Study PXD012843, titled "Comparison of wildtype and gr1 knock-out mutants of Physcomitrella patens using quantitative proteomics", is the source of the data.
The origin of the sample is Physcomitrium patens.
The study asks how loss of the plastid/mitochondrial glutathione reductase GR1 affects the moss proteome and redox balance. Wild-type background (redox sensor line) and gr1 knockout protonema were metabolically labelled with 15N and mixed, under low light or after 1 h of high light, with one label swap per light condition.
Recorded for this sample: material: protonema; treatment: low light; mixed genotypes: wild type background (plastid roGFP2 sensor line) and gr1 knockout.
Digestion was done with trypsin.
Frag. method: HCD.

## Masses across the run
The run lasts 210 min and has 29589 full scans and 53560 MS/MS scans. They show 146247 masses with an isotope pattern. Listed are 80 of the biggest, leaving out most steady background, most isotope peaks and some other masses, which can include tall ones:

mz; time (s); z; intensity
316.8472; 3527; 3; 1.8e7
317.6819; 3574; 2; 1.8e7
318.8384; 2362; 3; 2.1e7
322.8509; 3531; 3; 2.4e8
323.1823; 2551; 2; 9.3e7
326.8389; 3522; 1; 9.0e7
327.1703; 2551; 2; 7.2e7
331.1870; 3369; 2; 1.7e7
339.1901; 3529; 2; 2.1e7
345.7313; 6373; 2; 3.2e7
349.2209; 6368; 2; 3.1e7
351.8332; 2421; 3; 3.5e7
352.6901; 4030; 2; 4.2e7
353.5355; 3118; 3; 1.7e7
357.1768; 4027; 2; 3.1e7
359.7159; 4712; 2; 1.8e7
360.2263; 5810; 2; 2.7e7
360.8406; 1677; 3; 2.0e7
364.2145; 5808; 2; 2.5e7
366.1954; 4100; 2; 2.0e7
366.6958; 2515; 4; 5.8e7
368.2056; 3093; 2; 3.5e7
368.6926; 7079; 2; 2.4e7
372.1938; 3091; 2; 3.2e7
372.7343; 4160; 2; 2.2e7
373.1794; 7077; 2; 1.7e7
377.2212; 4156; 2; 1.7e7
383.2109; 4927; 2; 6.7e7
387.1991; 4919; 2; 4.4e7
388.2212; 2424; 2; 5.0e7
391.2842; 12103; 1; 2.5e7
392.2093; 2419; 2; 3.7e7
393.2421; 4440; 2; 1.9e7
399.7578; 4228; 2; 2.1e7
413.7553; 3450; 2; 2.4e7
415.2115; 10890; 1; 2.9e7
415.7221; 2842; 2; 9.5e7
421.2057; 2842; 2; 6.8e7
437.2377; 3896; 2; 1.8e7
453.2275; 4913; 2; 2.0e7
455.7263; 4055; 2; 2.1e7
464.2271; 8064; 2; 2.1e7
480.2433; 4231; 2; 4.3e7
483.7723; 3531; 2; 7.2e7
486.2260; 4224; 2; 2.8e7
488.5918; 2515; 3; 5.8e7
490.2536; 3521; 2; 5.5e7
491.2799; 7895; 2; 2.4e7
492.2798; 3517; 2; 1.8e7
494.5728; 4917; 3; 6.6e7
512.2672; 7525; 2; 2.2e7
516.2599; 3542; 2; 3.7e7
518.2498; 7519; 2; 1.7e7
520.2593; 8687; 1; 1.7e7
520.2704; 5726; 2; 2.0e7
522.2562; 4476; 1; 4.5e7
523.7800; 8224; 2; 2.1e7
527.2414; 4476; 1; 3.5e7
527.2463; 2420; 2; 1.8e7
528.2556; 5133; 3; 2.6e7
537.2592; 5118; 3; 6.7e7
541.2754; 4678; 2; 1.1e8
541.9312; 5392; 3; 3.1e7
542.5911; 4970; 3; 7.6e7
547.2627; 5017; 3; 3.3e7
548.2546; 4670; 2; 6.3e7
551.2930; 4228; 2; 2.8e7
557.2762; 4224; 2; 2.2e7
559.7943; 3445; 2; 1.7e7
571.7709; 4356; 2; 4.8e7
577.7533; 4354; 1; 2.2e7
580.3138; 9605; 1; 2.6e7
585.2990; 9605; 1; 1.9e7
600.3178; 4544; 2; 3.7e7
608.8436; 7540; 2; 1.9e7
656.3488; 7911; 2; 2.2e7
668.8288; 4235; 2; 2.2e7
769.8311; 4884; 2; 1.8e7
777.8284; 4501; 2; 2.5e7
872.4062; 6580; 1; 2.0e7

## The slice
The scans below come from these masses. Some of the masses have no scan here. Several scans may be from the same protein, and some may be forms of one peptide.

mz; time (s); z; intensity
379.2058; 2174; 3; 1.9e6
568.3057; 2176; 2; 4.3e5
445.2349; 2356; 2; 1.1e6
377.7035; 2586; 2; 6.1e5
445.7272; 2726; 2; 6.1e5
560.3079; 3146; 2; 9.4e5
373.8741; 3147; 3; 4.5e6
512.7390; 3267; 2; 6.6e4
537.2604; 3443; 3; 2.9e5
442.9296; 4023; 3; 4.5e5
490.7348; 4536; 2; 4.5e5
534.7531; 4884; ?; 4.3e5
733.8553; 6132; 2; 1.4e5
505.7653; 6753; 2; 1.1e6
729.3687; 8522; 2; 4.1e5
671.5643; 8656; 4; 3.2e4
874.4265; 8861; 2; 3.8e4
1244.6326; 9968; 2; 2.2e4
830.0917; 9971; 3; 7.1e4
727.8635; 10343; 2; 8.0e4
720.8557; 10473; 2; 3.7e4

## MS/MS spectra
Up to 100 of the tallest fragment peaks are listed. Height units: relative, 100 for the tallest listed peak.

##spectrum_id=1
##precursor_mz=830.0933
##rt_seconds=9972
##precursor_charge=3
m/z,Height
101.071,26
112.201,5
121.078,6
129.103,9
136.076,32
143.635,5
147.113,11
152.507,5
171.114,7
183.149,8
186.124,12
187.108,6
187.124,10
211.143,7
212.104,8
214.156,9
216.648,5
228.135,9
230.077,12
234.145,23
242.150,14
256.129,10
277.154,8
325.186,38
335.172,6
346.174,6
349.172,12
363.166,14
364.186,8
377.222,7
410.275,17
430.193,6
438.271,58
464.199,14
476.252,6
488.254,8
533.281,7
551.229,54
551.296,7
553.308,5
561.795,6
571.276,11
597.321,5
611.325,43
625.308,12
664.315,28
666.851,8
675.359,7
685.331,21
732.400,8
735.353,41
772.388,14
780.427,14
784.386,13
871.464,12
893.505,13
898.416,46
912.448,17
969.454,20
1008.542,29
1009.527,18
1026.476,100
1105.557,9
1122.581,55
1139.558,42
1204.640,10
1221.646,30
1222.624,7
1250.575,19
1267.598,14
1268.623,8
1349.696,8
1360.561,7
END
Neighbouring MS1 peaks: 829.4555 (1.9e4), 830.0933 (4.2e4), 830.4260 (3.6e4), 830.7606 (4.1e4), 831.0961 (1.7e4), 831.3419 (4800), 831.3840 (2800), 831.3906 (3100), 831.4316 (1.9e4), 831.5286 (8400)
Peptide: LPNLPGTSIDNVQLGAYAISDDSK (98%)
Protein: transketolase (LOC112287251, A0A2K1JYG0)
Fragment matches: {"y_1": 147.113, "y_2": 234.145, "y_3": 349.172, "y_4": 464.199, "y_5": 551.229, "y_6": 664.315, "y_7": 735.353, "y_8": 898.416, "y_9": 969.454, "y_10": 1026.476, "y_11": 1139.558, "b_2": 211.143, "b_3": 325.186, "b_4": 438.271, "b_8": 780.427, "b_9": 893.505, "b_10": 1008.542, "b_11": 1122.581, "b_12": 1221.646, "b_13": 1349.696, "y_1-H2O": 129.103, "y_12-H2O(2+)": 625.308, "b_11-NH3": 1105.557, "a_2": 183.149, "a_4": 410.275, "internal LG": 171.114, "internal PN": 212.104, "internal QL-CO": 214.156, "internal NL": 228.135, "internal DN": 230.077, "internal QL": 242.150, "internal PGT": 256.129, "internal GAYA": 363.166, "internal SIDN": 430.193, "internal PGTSID": 571.276, "immonium Q": 101.071, "immonium Y": 136.076}

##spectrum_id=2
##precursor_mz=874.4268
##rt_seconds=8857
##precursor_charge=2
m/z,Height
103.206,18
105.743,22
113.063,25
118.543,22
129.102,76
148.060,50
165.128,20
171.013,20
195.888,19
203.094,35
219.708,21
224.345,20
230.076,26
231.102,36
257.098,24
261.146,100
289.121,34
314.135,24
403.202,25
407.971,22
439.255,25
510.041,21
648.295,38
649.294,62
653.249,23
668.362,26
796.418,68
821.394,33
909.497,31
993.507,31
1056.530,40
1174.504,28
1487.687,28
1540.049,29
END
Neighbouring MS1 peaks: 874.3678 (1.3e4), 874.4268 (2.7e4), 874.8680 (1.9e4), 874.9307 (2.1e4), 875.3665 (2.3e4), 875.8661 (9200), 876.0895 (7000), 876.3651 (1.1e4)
Peptide: DNKPDLILM[Oxidation]ASGSELE (90%)
Protein: transketolase (LOC112287251, A0A2K1JYG0)
Fragment matches: {"y_1": 148.060, "y_2": 261.146, "b_2": 230.076, "b_7": 796.418, "b_8": 909.497, "b_9": 1056.530, "b_14": 1487.687, "internal PDLI": 439.255}

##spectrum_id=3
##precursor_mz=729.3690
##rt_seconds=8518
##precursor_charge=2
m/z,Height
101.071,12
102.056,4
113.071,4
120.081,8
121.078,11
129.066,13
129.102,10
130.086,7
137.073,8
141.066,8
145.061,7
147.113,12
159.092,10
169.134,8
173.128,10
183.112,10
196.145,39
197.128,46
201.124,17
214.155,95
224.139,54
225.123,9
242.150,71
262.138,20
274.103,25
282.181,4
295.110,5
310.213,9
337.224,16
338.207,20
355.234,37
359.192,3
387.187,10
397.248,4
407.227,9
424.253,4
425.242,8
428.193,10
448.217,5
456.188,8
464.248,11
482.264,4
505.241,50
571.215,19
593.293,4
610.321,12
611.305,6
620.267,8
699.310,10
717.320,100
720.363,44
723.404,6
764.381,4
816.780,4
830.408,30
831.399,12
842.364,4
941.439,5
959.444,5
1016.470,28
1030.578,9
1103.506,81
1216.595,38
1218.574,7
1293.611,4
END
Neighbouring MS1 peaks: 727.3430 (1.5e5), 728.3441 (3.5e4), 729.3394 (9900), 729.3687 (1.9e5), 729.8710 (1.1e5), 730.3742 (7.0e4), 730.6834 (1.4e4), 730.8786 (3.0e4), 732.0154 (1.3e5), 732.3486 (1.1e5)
Peptide: QLISGELPDGWDK (99%)
Protein: a variant or close relative of transketolase (LOC112287251, A0A2K1JYG0)
Fragment matches: {"y_1": 147.113, "y_2": 262.138, "y_3": 448.217, "y_4": 505.241, "y_5": 620.267, "y_6": 717.320, "y_7": 830.408, "y_8": 959.444, "y_9": 1016.470, "y_10": 1103.506, "y_11": 1216.595, "b_2": 242.150, "b_3": 355.234, "y_1-H2O": 129.102, "y_1-NH3": 130.086, "y_6-H2O": 699.310, "y_8-H2O": 941.439, "b_2-H2O": 224.139, "b_2-NH3": 225.123, "b_3-H2O": 337.224, "b_3-NH3": 338.207, "b_4-H2O": 424.253, "b_4-NH3": 425.242, "b_5-NH3": 482.264, "b_6-H2O": 610.321, "b_6-NH3": 611.305, "b_7-H2O": 723.404, "b_12-H2O": 1293.611, "a_1": 101.071, "a_2": 214.155, "parent-H2O(2+)": 720.363, "internal SG": 145.061, "internal IS-CO": 173.128, "internal IS-H2O": 183.112, "internal IS": 201.124, "internal SGE": 274.103, "internal ISGE": 387.187, "internal PDGW": 456.188, "internal PDGWD": 571.215, "immonium E": 102.056, "immonium W": 159.092}

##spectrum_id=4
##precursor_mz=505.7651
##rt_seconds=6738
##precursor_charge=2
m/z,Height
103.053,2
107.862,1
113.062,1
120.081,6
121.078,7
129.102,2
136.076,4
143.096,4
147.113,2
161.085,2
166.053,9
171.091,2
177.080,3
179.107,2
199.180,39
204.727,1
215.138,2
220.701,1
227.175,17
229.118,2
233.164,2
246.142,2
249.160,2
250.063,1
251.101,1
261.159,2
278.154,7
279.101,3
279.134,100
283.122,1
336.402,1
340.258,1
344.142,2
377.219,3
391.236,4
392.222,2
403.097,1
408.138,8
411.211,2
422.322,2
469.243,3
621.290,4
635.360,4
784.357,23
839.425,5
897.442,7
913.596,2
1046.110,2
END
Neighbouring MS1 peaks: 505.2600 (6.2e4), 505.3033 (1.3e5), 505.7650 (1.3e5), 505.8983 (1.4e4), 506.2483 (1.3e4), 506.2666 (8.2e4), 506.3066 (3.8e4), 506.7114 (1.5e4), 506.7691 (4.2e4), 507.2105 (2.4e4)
Peptide: ILYDEVMK (99%)
Protein: transketolase (LOC112287251, A0A2K1JYG0)
Fragment matches: {"y_1": 147.113, "y_2": 278.154, "y_3": 377.219, "y_5": 621.290, "y_6": 784.357, "y_7": 897.442, "b_2": 227.175, "y_1-H2O": 129.102, "a_2": 199.180, "internal DEV": 344.142, "internal YDE": 408.138, "immonium Y": 136.076}

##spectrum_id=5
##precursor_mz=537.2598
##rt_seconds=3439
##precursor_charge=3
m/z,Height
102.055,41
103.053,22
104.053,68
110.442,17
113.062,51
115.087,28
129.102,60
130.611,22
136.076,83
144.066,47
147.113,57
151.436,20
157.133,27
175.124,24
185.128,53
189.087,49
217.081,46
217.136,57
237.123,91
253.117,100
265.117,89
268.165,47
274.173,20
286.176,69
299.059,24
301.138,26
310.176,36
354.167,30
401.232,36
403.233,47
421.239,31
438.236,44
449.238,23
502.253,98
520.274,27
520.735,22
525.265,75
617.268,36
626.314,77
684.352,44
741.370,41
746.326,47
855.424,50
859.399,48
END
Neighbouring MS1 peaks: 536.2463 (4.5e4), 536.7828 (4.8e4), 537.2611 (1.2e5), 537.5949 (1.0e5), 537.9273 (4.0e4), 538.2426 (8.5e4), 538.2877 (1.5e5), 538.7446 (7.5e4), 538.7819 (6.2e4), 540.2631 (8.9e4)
Peptide: MLRPADGNETSGAYK (99%)
Protein: transketolase (LOC112287251, A0A2K1JYG0)
Fragment matches: {"y_1": 147.113, "y_2": 310.176, "y_4": 438.236, "y_5": 525.265, "y_6": 626.314, "b_3": 401.232, "b_6": 684.352, "b_7": 741.370, "b_8": 855.424, "y_1-H2O": 129.102, "a_2": 217.136, "immonium E": 102.055, "immonium M": 104.053, "immonium Y": 136.076}

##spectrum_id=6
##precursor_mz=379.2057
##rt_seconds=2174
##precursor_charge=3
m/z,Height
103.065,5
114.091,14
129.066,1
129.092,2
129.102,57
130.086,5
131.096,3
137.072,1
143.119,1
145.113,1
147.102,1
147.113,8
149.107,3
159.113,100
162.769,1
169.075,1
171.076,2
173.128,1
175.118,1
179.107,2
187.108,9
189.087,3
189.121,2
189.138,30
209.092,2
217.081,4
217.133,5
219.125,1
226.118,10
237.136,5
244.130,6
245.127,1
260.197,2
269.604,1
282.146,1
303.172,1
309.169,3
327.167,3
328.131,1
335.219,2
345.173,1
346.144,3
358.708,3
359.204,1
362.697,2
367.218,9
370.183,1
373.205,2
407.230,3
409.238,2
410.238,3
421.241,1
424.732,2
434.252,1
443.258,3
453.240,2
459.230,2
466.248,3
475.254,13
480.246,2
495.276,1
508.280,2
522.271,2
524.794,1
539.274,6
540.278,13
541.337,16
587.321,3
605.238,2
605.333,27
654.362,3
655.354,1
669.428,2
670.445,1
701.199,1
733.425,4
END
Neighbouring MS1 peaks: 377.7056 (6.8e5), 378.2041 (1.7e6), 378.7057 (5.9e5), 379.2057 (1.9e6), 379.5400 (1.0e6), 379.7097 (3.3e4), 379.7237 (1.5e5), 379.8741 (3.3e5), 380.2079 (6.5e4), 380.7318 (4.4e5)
Peptide: SVTDKPTM[Oxidation]IK (99%)
Protein: transketolase (LOC112287251, A0A2K1JYG0)
Fragment matches: {"y_1": 147.113, "y_2": 260.197, "y_3": 407.230, "y_4": 508.280, "y_5": 605.333, "y_5(2+)": 303.172, "y_6": 733.425, "y_6(2+)": 367.218, "y_7(2+)": 424.732, "y_8(2+)": 475.254, "y_9(2+)": 524.794, "b_2": 187.108, "y_1-H2O": 129.102, "y_1-NH3": 130.086, "y_5-CH4SO": 541.337, "y_5-H2O": 587.321, "y_6-CH4SO": 669.428, "y_6-CH4SO(2+)": 335.219, "y_6-NH3(2+)": 358.708, "y_8-CH4SO(2+)": 443.258, "y_8-H2O(2+)": 466.248, "a_2": 159.113, "parent-H2O(3+)": 373.205, "internal TD-CO": 189.087, "internal TD": 217.081, "internal DK": 244.130, "internal PTM[Oxidation]-H2O": 328.131, "internal PTM[Oxidation]": 346.144, "internal PTM[Oxidation]I": 459.230}

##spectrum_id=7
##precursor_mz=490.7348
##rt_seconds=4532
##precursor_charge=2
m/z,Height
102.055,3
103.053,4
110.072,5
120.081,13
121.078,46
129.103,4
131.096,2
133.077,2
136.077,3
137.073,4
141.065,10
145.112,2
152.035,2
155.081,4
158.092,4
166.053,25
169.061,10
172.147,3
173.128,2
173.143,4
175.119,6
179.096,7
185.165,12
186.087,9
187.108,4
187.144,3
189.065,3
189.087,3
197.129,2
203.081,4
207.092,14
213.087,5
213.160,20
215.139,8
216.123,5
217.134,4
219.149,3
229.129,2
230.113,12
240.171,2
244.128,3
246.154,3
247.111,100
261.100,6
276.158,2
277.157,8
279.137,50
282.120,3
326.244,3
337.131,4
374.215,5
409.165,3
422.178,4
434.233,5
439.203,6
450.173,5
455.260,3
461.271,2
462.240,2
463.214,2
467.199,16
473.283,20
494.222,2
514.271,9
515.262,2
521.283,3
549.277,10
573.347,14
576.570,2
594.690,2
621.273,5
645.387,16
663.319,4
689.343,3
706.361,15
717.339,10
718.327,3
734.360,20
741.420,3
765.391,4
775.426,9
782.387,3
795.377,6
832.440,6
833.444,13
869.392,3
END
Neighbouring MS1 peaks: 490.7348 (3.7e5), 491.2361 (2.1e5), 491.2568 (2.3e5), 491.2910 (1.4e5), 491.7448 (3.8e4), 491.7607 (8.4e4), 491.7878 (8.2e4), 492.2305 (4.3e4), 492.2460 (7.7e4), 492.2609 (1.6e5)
Peptide: ANSGHPGLPM (35%)
Protein: transketolase (LOC112287251, A0A2K1JYG0), if the peptide is right
Fragment matches: {"y_2": 247.111, "y_5": 514.271, "y_8": 795.377, "b_2": 186.087, "b_5": 467.199, "b_7": 621.273, "b_8": 734.360, "b_2-NH3": 169.061, "b_5-NH3": 450.173, "a_2": 158.092, "a_5": 439.203, "a_8": 706.361, "internal SGH": 282.120, "immonium H": 110.072}

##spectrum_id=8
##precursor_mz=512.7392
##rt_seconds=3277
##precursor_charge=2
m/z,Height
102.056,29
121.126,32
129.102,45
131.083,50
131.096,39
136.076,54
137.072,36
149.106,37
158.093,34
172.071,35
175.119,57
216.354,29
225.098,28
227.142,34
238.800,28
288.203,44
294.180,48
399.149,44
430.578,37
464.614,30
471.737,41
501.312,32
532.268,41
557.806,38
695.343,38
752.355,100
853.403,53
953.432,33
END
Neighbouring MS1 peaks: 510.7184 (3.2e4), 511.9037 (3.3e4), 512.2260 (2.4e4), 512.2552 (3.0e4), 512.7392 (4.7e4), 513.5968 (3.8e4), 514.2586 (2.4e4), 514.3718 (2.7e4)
Peptide: GNTGYDEIR (99%)
Protein: transketolase (LOC112287251, A0A2K1JYG0)
Fragment matches: {"y_1": 175.119, "y_2": 288.203, "y_4": 532.268, "y_5": 695.343, "y_6": 752.355, "y_7": 853.403, "b_2": 172.071, "y_1-NH3": 158.093, "immonium E": 102.056, "immonium Y": 136.076}

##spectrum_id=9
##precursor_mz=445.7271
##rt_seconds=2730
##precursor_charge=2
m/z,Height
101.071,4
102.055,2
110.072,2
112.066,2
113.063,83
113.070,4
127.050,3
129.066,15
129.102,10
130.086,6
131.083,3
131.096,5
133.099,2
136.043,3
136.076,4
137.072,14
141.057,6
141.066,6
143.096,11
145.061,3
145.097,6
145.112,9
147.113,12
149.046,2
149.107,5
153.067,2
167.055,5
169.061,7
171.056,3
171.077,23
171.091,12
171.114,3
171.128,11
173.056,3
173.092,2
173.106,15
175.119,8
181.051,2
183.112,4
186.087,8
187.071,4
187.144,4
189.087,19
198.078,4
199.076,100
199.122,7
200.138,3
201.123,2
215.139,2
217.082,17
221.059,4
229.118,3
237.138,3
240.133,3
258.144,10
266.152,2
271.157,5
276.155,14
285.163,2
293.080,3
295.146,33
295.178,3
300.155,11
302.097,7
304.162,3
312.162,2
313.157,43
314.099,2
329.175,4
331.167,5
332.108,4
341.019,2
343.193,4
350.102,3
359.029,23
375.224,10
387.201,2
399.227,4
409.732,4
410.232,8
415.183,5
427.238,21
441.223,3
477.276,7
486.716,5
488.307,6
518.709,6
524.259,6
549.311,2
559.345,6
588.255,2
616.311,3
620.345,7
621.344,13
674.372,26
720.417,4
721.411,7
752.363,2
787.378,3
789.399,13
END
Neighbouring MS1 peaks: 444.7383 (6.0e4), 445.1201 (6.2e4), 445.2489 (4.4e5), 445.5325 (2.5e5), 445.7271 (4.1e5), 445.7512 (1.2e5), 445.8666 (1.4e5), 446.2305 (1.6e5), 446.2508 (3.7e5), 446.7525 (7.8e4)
Peptide: TDDALVEK (99%)
Protein: transketolase (LOC112287251, A0A2K1JYG0) (or a close relative)
Fragment matches: {"y_1": 147.113, "y_2": 276.155, "y_3": 375.224, "y_4": 488.307, "y_5": 559.345, "y_6": 674.372, "y_7": 789.399, "b_2": 217.082, "b_3": 332.108, "y_1-H2O": 129.102, "y_1-NH3": 130.086, "y_2-H2O": 258.144, "y_6-NH3(2+)": 329.175, "b_3-H2O": 314.099, "a_2": 189.087, "immonium E": 102.055}

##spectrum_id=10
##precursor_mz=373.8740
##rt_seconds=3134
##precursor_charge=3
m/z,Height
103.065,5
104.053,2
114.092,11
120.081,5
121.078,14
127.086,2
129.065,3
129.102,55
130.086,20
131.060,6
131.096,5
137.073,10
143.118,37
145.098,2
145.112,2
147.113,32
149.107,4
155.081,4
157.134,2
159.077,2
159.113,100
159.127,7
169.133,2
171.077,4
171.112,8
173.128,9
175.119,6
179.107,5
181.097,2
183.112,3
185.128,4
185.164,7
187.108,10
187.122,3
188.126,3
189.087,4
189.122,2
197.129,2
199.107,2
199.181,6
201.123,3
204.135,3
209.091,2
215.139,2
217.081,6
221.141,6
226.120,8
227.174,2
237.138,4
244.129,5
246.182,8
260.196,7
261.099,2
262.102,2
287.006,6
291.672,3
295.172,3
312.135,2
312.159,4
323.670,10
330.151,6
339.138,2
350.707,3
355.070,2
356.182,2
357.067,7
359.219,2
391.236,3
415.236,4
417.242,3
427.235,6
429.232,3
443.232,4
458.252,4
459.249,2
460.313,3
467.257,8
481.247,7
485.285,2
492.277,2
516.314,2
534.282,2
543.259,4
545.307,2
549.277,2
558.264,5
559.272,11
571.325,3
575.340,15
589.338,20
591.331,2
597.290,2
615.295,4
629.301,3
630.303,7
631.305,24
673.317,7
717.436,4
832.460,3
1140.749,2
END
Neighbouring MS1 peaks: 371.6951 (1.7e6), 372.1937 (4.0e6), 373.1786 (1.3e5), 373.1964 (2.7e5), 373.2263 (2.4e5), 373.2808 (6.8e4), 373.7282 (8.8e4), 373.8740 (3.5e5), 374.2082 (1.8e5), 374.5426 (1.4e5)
Against scan 6, the neutral mass is about 16.00 Da lighter. Recurring here: that scan's b_2, y_1 and y_2. Shifted by that mass, divided by the ion's charge: scan 6's y_3 to 391.236, y_5 to 589.338, y_5(2+) to 295.172, y_6 to 717.436, y_6(2+) to 359.219.
Peptide: SVTDKPTMIK (99%)
Protein: transketolase (LOC112287251, A0A2K1JYG0)
Fragment matches: {"y_1": 147.113, "y_2": 260.196, "y_3": 391.236, "y_5": 589.338, "y_5(2+)": 295.172, "y_6": 717.436, "y_6(2+)": 359.219, "y_7": 832.460, "y_8(2+)": 467.257, "b_2": 187.108, "y_1-H2O": 129.102, "y_1-NH3": 130.086, "y_5-H2O": 571.325, "y_6-NH3(2+)": 350.707, "y_8-H2O(2+)": 458.252, "a_2": 159.113, "internal PTMI": 443.232, "immonium M": 104.053}

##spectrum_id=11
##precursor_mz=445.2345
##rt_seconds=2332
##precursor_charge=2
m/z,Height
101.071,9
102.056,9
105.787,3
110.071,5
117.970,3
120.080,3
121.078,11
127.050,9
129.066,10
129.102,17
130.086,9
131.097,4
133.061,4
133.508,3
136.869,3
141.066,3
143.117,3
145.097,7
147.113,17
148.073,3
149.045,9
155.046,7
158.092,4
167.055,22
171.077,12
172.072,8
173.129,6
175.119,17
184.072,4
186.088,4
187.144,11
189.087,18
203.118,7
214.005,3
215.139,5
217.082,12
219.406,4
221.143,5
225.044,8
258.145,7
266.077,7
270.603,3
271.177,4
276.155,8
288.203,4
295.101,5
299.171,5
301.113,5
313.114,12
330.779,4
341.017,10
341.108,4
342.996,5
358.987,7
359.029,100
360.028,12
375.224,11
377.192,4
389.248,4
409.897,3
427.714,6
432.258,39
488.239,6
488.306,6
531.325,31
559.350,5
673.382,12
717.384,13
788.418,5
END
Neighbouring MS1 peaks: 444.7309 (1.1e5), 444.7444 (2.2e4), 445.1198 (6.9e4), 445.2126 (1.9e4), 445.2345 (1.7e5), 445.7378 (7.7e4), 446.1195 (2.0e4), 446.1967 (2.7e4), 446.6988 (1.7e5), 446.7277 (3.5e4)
Peptide: TDNALVEK (99%)
Protein: transketolase (LOC112287251, A0A2K1JYG0)
Fragment matches: {"y_1": 147.113, "y_2": 276.155, "y_3": 375.224, "y_4": 488.306, "y_5": 559.350, "y_6": 673.382, "y_7": 788.418, "b_2": 217.082, "y_1-H2O": 129.102, "y_1-NH3": 130.086, "y_2-H2O": 258.145, "b_3-H2O": 313.114, "a_2": 189.087, "immonium E": 102.056}

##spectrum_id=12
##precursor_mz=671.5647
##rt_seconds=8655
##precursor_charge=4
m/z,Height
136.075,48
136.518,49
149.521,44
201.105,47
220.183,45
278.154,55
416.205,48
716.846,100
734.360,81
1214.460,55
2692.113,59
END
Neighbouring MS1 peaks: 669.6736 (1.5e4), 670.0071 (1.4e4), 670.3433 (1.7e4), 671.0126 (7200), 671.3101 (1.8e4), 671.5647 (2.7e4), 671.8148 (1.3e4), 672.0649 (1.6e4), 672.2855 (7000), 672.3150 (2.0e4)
Peptide: ANSGHPGLPMGC[Carbamidomethyl]APMGHILYDEVMK via the M+1 peak (60%)
Protein: transketolase (LOC112287251, A0A2K1JYG0), if the peptide is right
Fragment matches: {"y_2": 278.154, "y_12(2+)": 716.846, "b_8": 734.360, "b_9(2+)": 416.205, "immonium Y": 136.075}

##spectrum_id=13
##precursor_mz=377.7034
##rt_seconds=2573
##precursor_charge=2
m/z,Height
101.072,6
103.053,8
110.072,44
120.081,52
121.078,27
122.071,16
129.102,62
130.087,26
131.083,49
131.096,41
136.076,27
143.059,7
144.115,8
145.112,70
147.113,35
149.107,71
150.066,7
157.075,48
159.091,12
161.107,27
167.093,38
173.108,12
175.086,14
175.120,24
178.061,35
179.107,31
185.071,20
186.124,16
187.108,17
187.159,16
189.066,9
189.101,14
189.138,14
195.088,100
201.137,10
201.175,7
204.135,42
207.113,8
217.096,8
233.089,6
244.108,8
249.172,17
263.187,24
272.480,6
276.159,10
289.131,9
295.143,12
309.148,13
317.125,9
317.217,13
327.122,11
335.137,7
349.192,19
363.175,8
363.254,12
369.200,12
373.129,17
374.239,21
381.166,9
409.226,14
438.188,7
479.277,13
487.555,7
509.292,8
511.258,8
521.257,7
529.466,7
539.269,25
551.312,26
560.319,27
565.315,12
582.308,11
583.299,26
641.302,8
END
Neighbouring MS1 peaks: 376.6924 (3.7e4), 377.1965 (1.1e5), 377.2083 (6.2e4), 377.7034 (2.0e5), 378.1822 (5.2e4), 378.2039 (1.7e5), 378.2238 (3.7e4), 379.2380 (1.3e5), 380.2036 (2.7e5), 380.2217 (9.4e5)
Peptide: GHWGLGK (99%)
Protein: transketolase (LOC112287251, A0A2K1JYG0)
Fragment matches: {"y_1": 147.113, "y_2": 204.135, "y_3": 317.217, "y_4": 374.239, "y_5": 560.319, "y_6(2+)": 349.192, "b_2": 195.088, "b_3": 381.166, "b_4": 438.188, "y_1-H2O": 129.102, "y_1-NH3": 130.087, "y_2-H2O": 186.124, "y_2-NH3": 187.108, "a_2": 167.093, "immonium H": 110.072, "immonium W": 159.091}

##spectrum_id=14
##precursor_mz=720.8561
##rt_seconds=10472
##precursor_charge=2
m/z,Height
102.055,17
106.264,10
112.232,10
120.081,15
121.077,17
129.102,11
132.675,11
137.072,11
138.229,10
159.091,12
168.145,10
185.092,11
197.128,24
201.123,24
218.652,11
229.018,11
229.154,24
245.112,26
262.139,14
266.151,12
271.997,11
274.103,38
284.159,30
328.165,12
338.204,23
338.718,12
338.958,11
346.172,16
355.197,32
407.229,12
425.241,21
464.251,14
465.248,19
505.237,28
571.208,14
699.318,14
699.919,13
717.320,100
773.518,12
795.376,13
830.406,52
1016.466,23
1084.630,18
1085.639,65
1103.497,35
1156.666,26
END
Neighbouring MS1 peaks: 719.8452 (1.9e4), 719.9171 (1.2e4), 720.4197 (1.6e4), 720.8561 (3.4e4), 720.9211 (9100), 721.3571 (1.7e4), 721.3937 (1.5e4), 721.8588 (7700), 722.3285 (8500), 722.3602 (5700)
Compared with scan 3, this peptide measures about 17.03 Da lighter. The peaks in common include scan 3's y_2, y_4, y_6, y_7, y_9 and y_10. Moved by the same mass: that scan's b_3 to 338.204.
Peptide: [Gln->pyro-Glu]-QLISGELPDGWDK (99%)
Protein: a variant or close relative of transketolase (LOC112287251, A0A2K1JYG0)
Fragment matches: {"y_2": 262.139, "y_4": 505.237, "y_6": 717.320, "y_7": 830.406, "y_9": 1016.466, "y_10": 1103.497, "b_3": 338.204, "b_4": 425.241, "y_1-H2O": 129.102, "y_2-NH3": 245.112, "y_6-H2O": 699.318, "b_4-H2O": 407.229, "b_5-H2O": 464.251, "a_2": 197.128, "internal IS": 201.123, "internal SGE": 274.103, "immonium E": 102.055, "immonium W": 159.091}

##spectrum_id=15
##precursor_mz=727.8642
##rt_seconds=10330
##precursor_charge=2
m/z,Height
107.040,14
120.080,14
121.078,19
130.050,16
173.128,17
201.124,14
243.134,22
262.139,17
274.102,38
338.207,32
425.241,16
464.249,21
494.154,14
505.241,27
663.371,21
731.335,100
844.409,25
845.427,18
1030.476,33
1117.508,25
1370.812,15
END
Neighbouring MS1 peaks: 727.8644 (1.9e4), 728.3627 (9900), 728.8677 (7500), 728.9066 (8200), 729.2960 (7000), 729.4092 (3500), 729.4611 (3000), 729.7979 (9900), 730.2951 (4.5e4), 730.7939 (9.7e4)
Peptide: [Gln->pyro-Glu]-QLISGELPEGWDK (99%)
Protein: transketolase (LOC112287251, A0A2K1JYG0)
Fragment matches: {"y_2": 262.139, "y_4": 505.241, "y_6": 731.335, "y_7": 844.409, "y_9": 1030.476, "y_10": 1117.508, "b_3": 338.207, "b_4": 425.241, "b_5-H2O": 464.249, "internal IS-CO": 173.128, "internal IS": 201.124, "internal EL": 243.134, "internal SGE": 274.102}

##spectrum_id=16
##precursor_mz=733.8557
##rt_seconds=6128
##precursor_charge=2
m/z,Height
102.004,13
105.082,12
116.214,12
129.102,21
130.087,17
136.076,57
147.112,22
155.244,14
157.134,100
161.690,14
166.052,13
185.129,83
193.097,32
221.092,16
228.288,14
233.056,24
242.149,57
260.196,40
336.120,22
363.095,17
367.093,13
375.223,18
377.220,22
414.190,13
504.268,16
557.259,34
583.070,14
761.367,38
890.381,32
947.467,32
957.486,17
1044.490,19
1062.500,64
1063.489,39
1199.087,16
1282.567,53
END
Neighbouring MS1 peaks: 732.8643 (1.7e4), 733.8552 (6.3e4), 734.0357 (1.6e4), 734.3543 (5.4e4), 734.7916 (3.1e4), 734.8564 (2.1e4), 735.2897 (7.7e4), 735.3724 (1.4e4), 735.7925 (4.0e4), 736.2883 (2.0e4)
Peptide: LAGYDSVQEEDLK (99%)
Protein: transketolase (LOC112287251, A0A2K1JYG0)
Fragment matches: {"y_1": 147.112, "y_2": 260.196, "y_3": 375.223, "y_4": 504.268, "y_6": 761.367, "y_8": 947.467, "y_9": 1062.500, "y_11": 1282.567, "b_2": 185.129, "b_3": 242.149, "y_1-H2O": 129.102, "y_1-NH3": 130.087, "y_9-H2O": 1044.490, "a_2": 157.134, "internal GY-CO": 193.097, "internal GY": 221.092, "internal GYD": 336.120, "immonium Y": 136.076}

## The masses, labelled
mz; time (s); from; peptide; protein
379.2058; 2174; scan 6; SVTDKPTM[Oxidation]IK; transketolase (A0A2K1JYG0)
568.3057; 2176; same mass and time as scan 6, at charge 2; SVTDKPTM[Oxidation]IK; transketolase (A0A2K1JYG0)
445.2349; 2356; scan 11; TDNALVEK; transketolase (A0A2K1JYG0)
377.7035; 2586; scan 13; GHWGLGK; transketolase (A0A2K1JYG0)
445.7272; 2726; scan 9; TDDALVEK; transketolase (A0A2K1JYG0) (or a close relative)
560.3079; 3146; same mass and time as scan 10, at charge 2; SVTDKPTMIK; transketolase (A0A2K1JYG0)
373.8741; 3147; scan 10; SVTDKPTMIK; transketolase (A0A2K1JYG0)
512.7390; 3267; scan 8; GNTGYDEIR; transketolase (A0A2K1JYG0)
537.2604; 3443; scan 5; MLRPADGNETSGAYK; transketolase (A0A2K1JYG0)
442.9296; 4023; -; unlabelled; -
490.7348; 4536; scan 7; ANSGHPGLPM (only a guess); transketolase (A0A2K1JYG0), if the peptide is right
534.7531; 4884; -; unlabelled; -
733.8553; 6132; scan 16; LAGYDSVQEEDLK; transketolase (A0A2K1JYG0)
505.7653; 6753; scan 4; ILYDEVMK; transketolase (A0A2K1JYG0)
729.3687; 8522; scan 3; QLISGELPDGWDK; a variant or close relative of transketolase (A0A2K1JYG0)
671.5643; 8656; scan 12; ANSGHPGLPMGC[Carbamidomethyl]APMGHILYDEVMK via the M+1 peak (uncertain); transketolase (A0A2K1JYG0), if the peptide is right
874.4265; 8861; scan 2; DNKPDLILM[Oxidation]ASGSELE; transketolase (A0A2K1JYG0)
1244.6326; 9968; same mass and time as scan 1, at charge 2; LPNLPGTSIDNVQLGAYAISDDSK; transketolase (A0A2K1JYG0)
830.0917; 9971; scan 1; LPNLPGTSIDNVQLGAYAISDDSK; transketolase (A0A2K1JYG0)
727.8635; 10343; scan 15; [Gln->pyro-Glu]-QLISGELPEGWDK; transketolase (A0A2K1JYG0)
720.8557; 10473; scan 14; [Gln->pyro-Glu]-QLISGELPDGWDK; a variant or close relative of transketolase (A0A2K1JYG0)

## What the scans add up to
- Scans 1, 2, 3, 4, 5, 6, 8, 9, 10, 11, 13, 14, 15 and 16: 12 peptides of transketolase (LOC112287251, A0A2K1JYG0) or of its close relatives. Scans 7 and 12 may belong here too.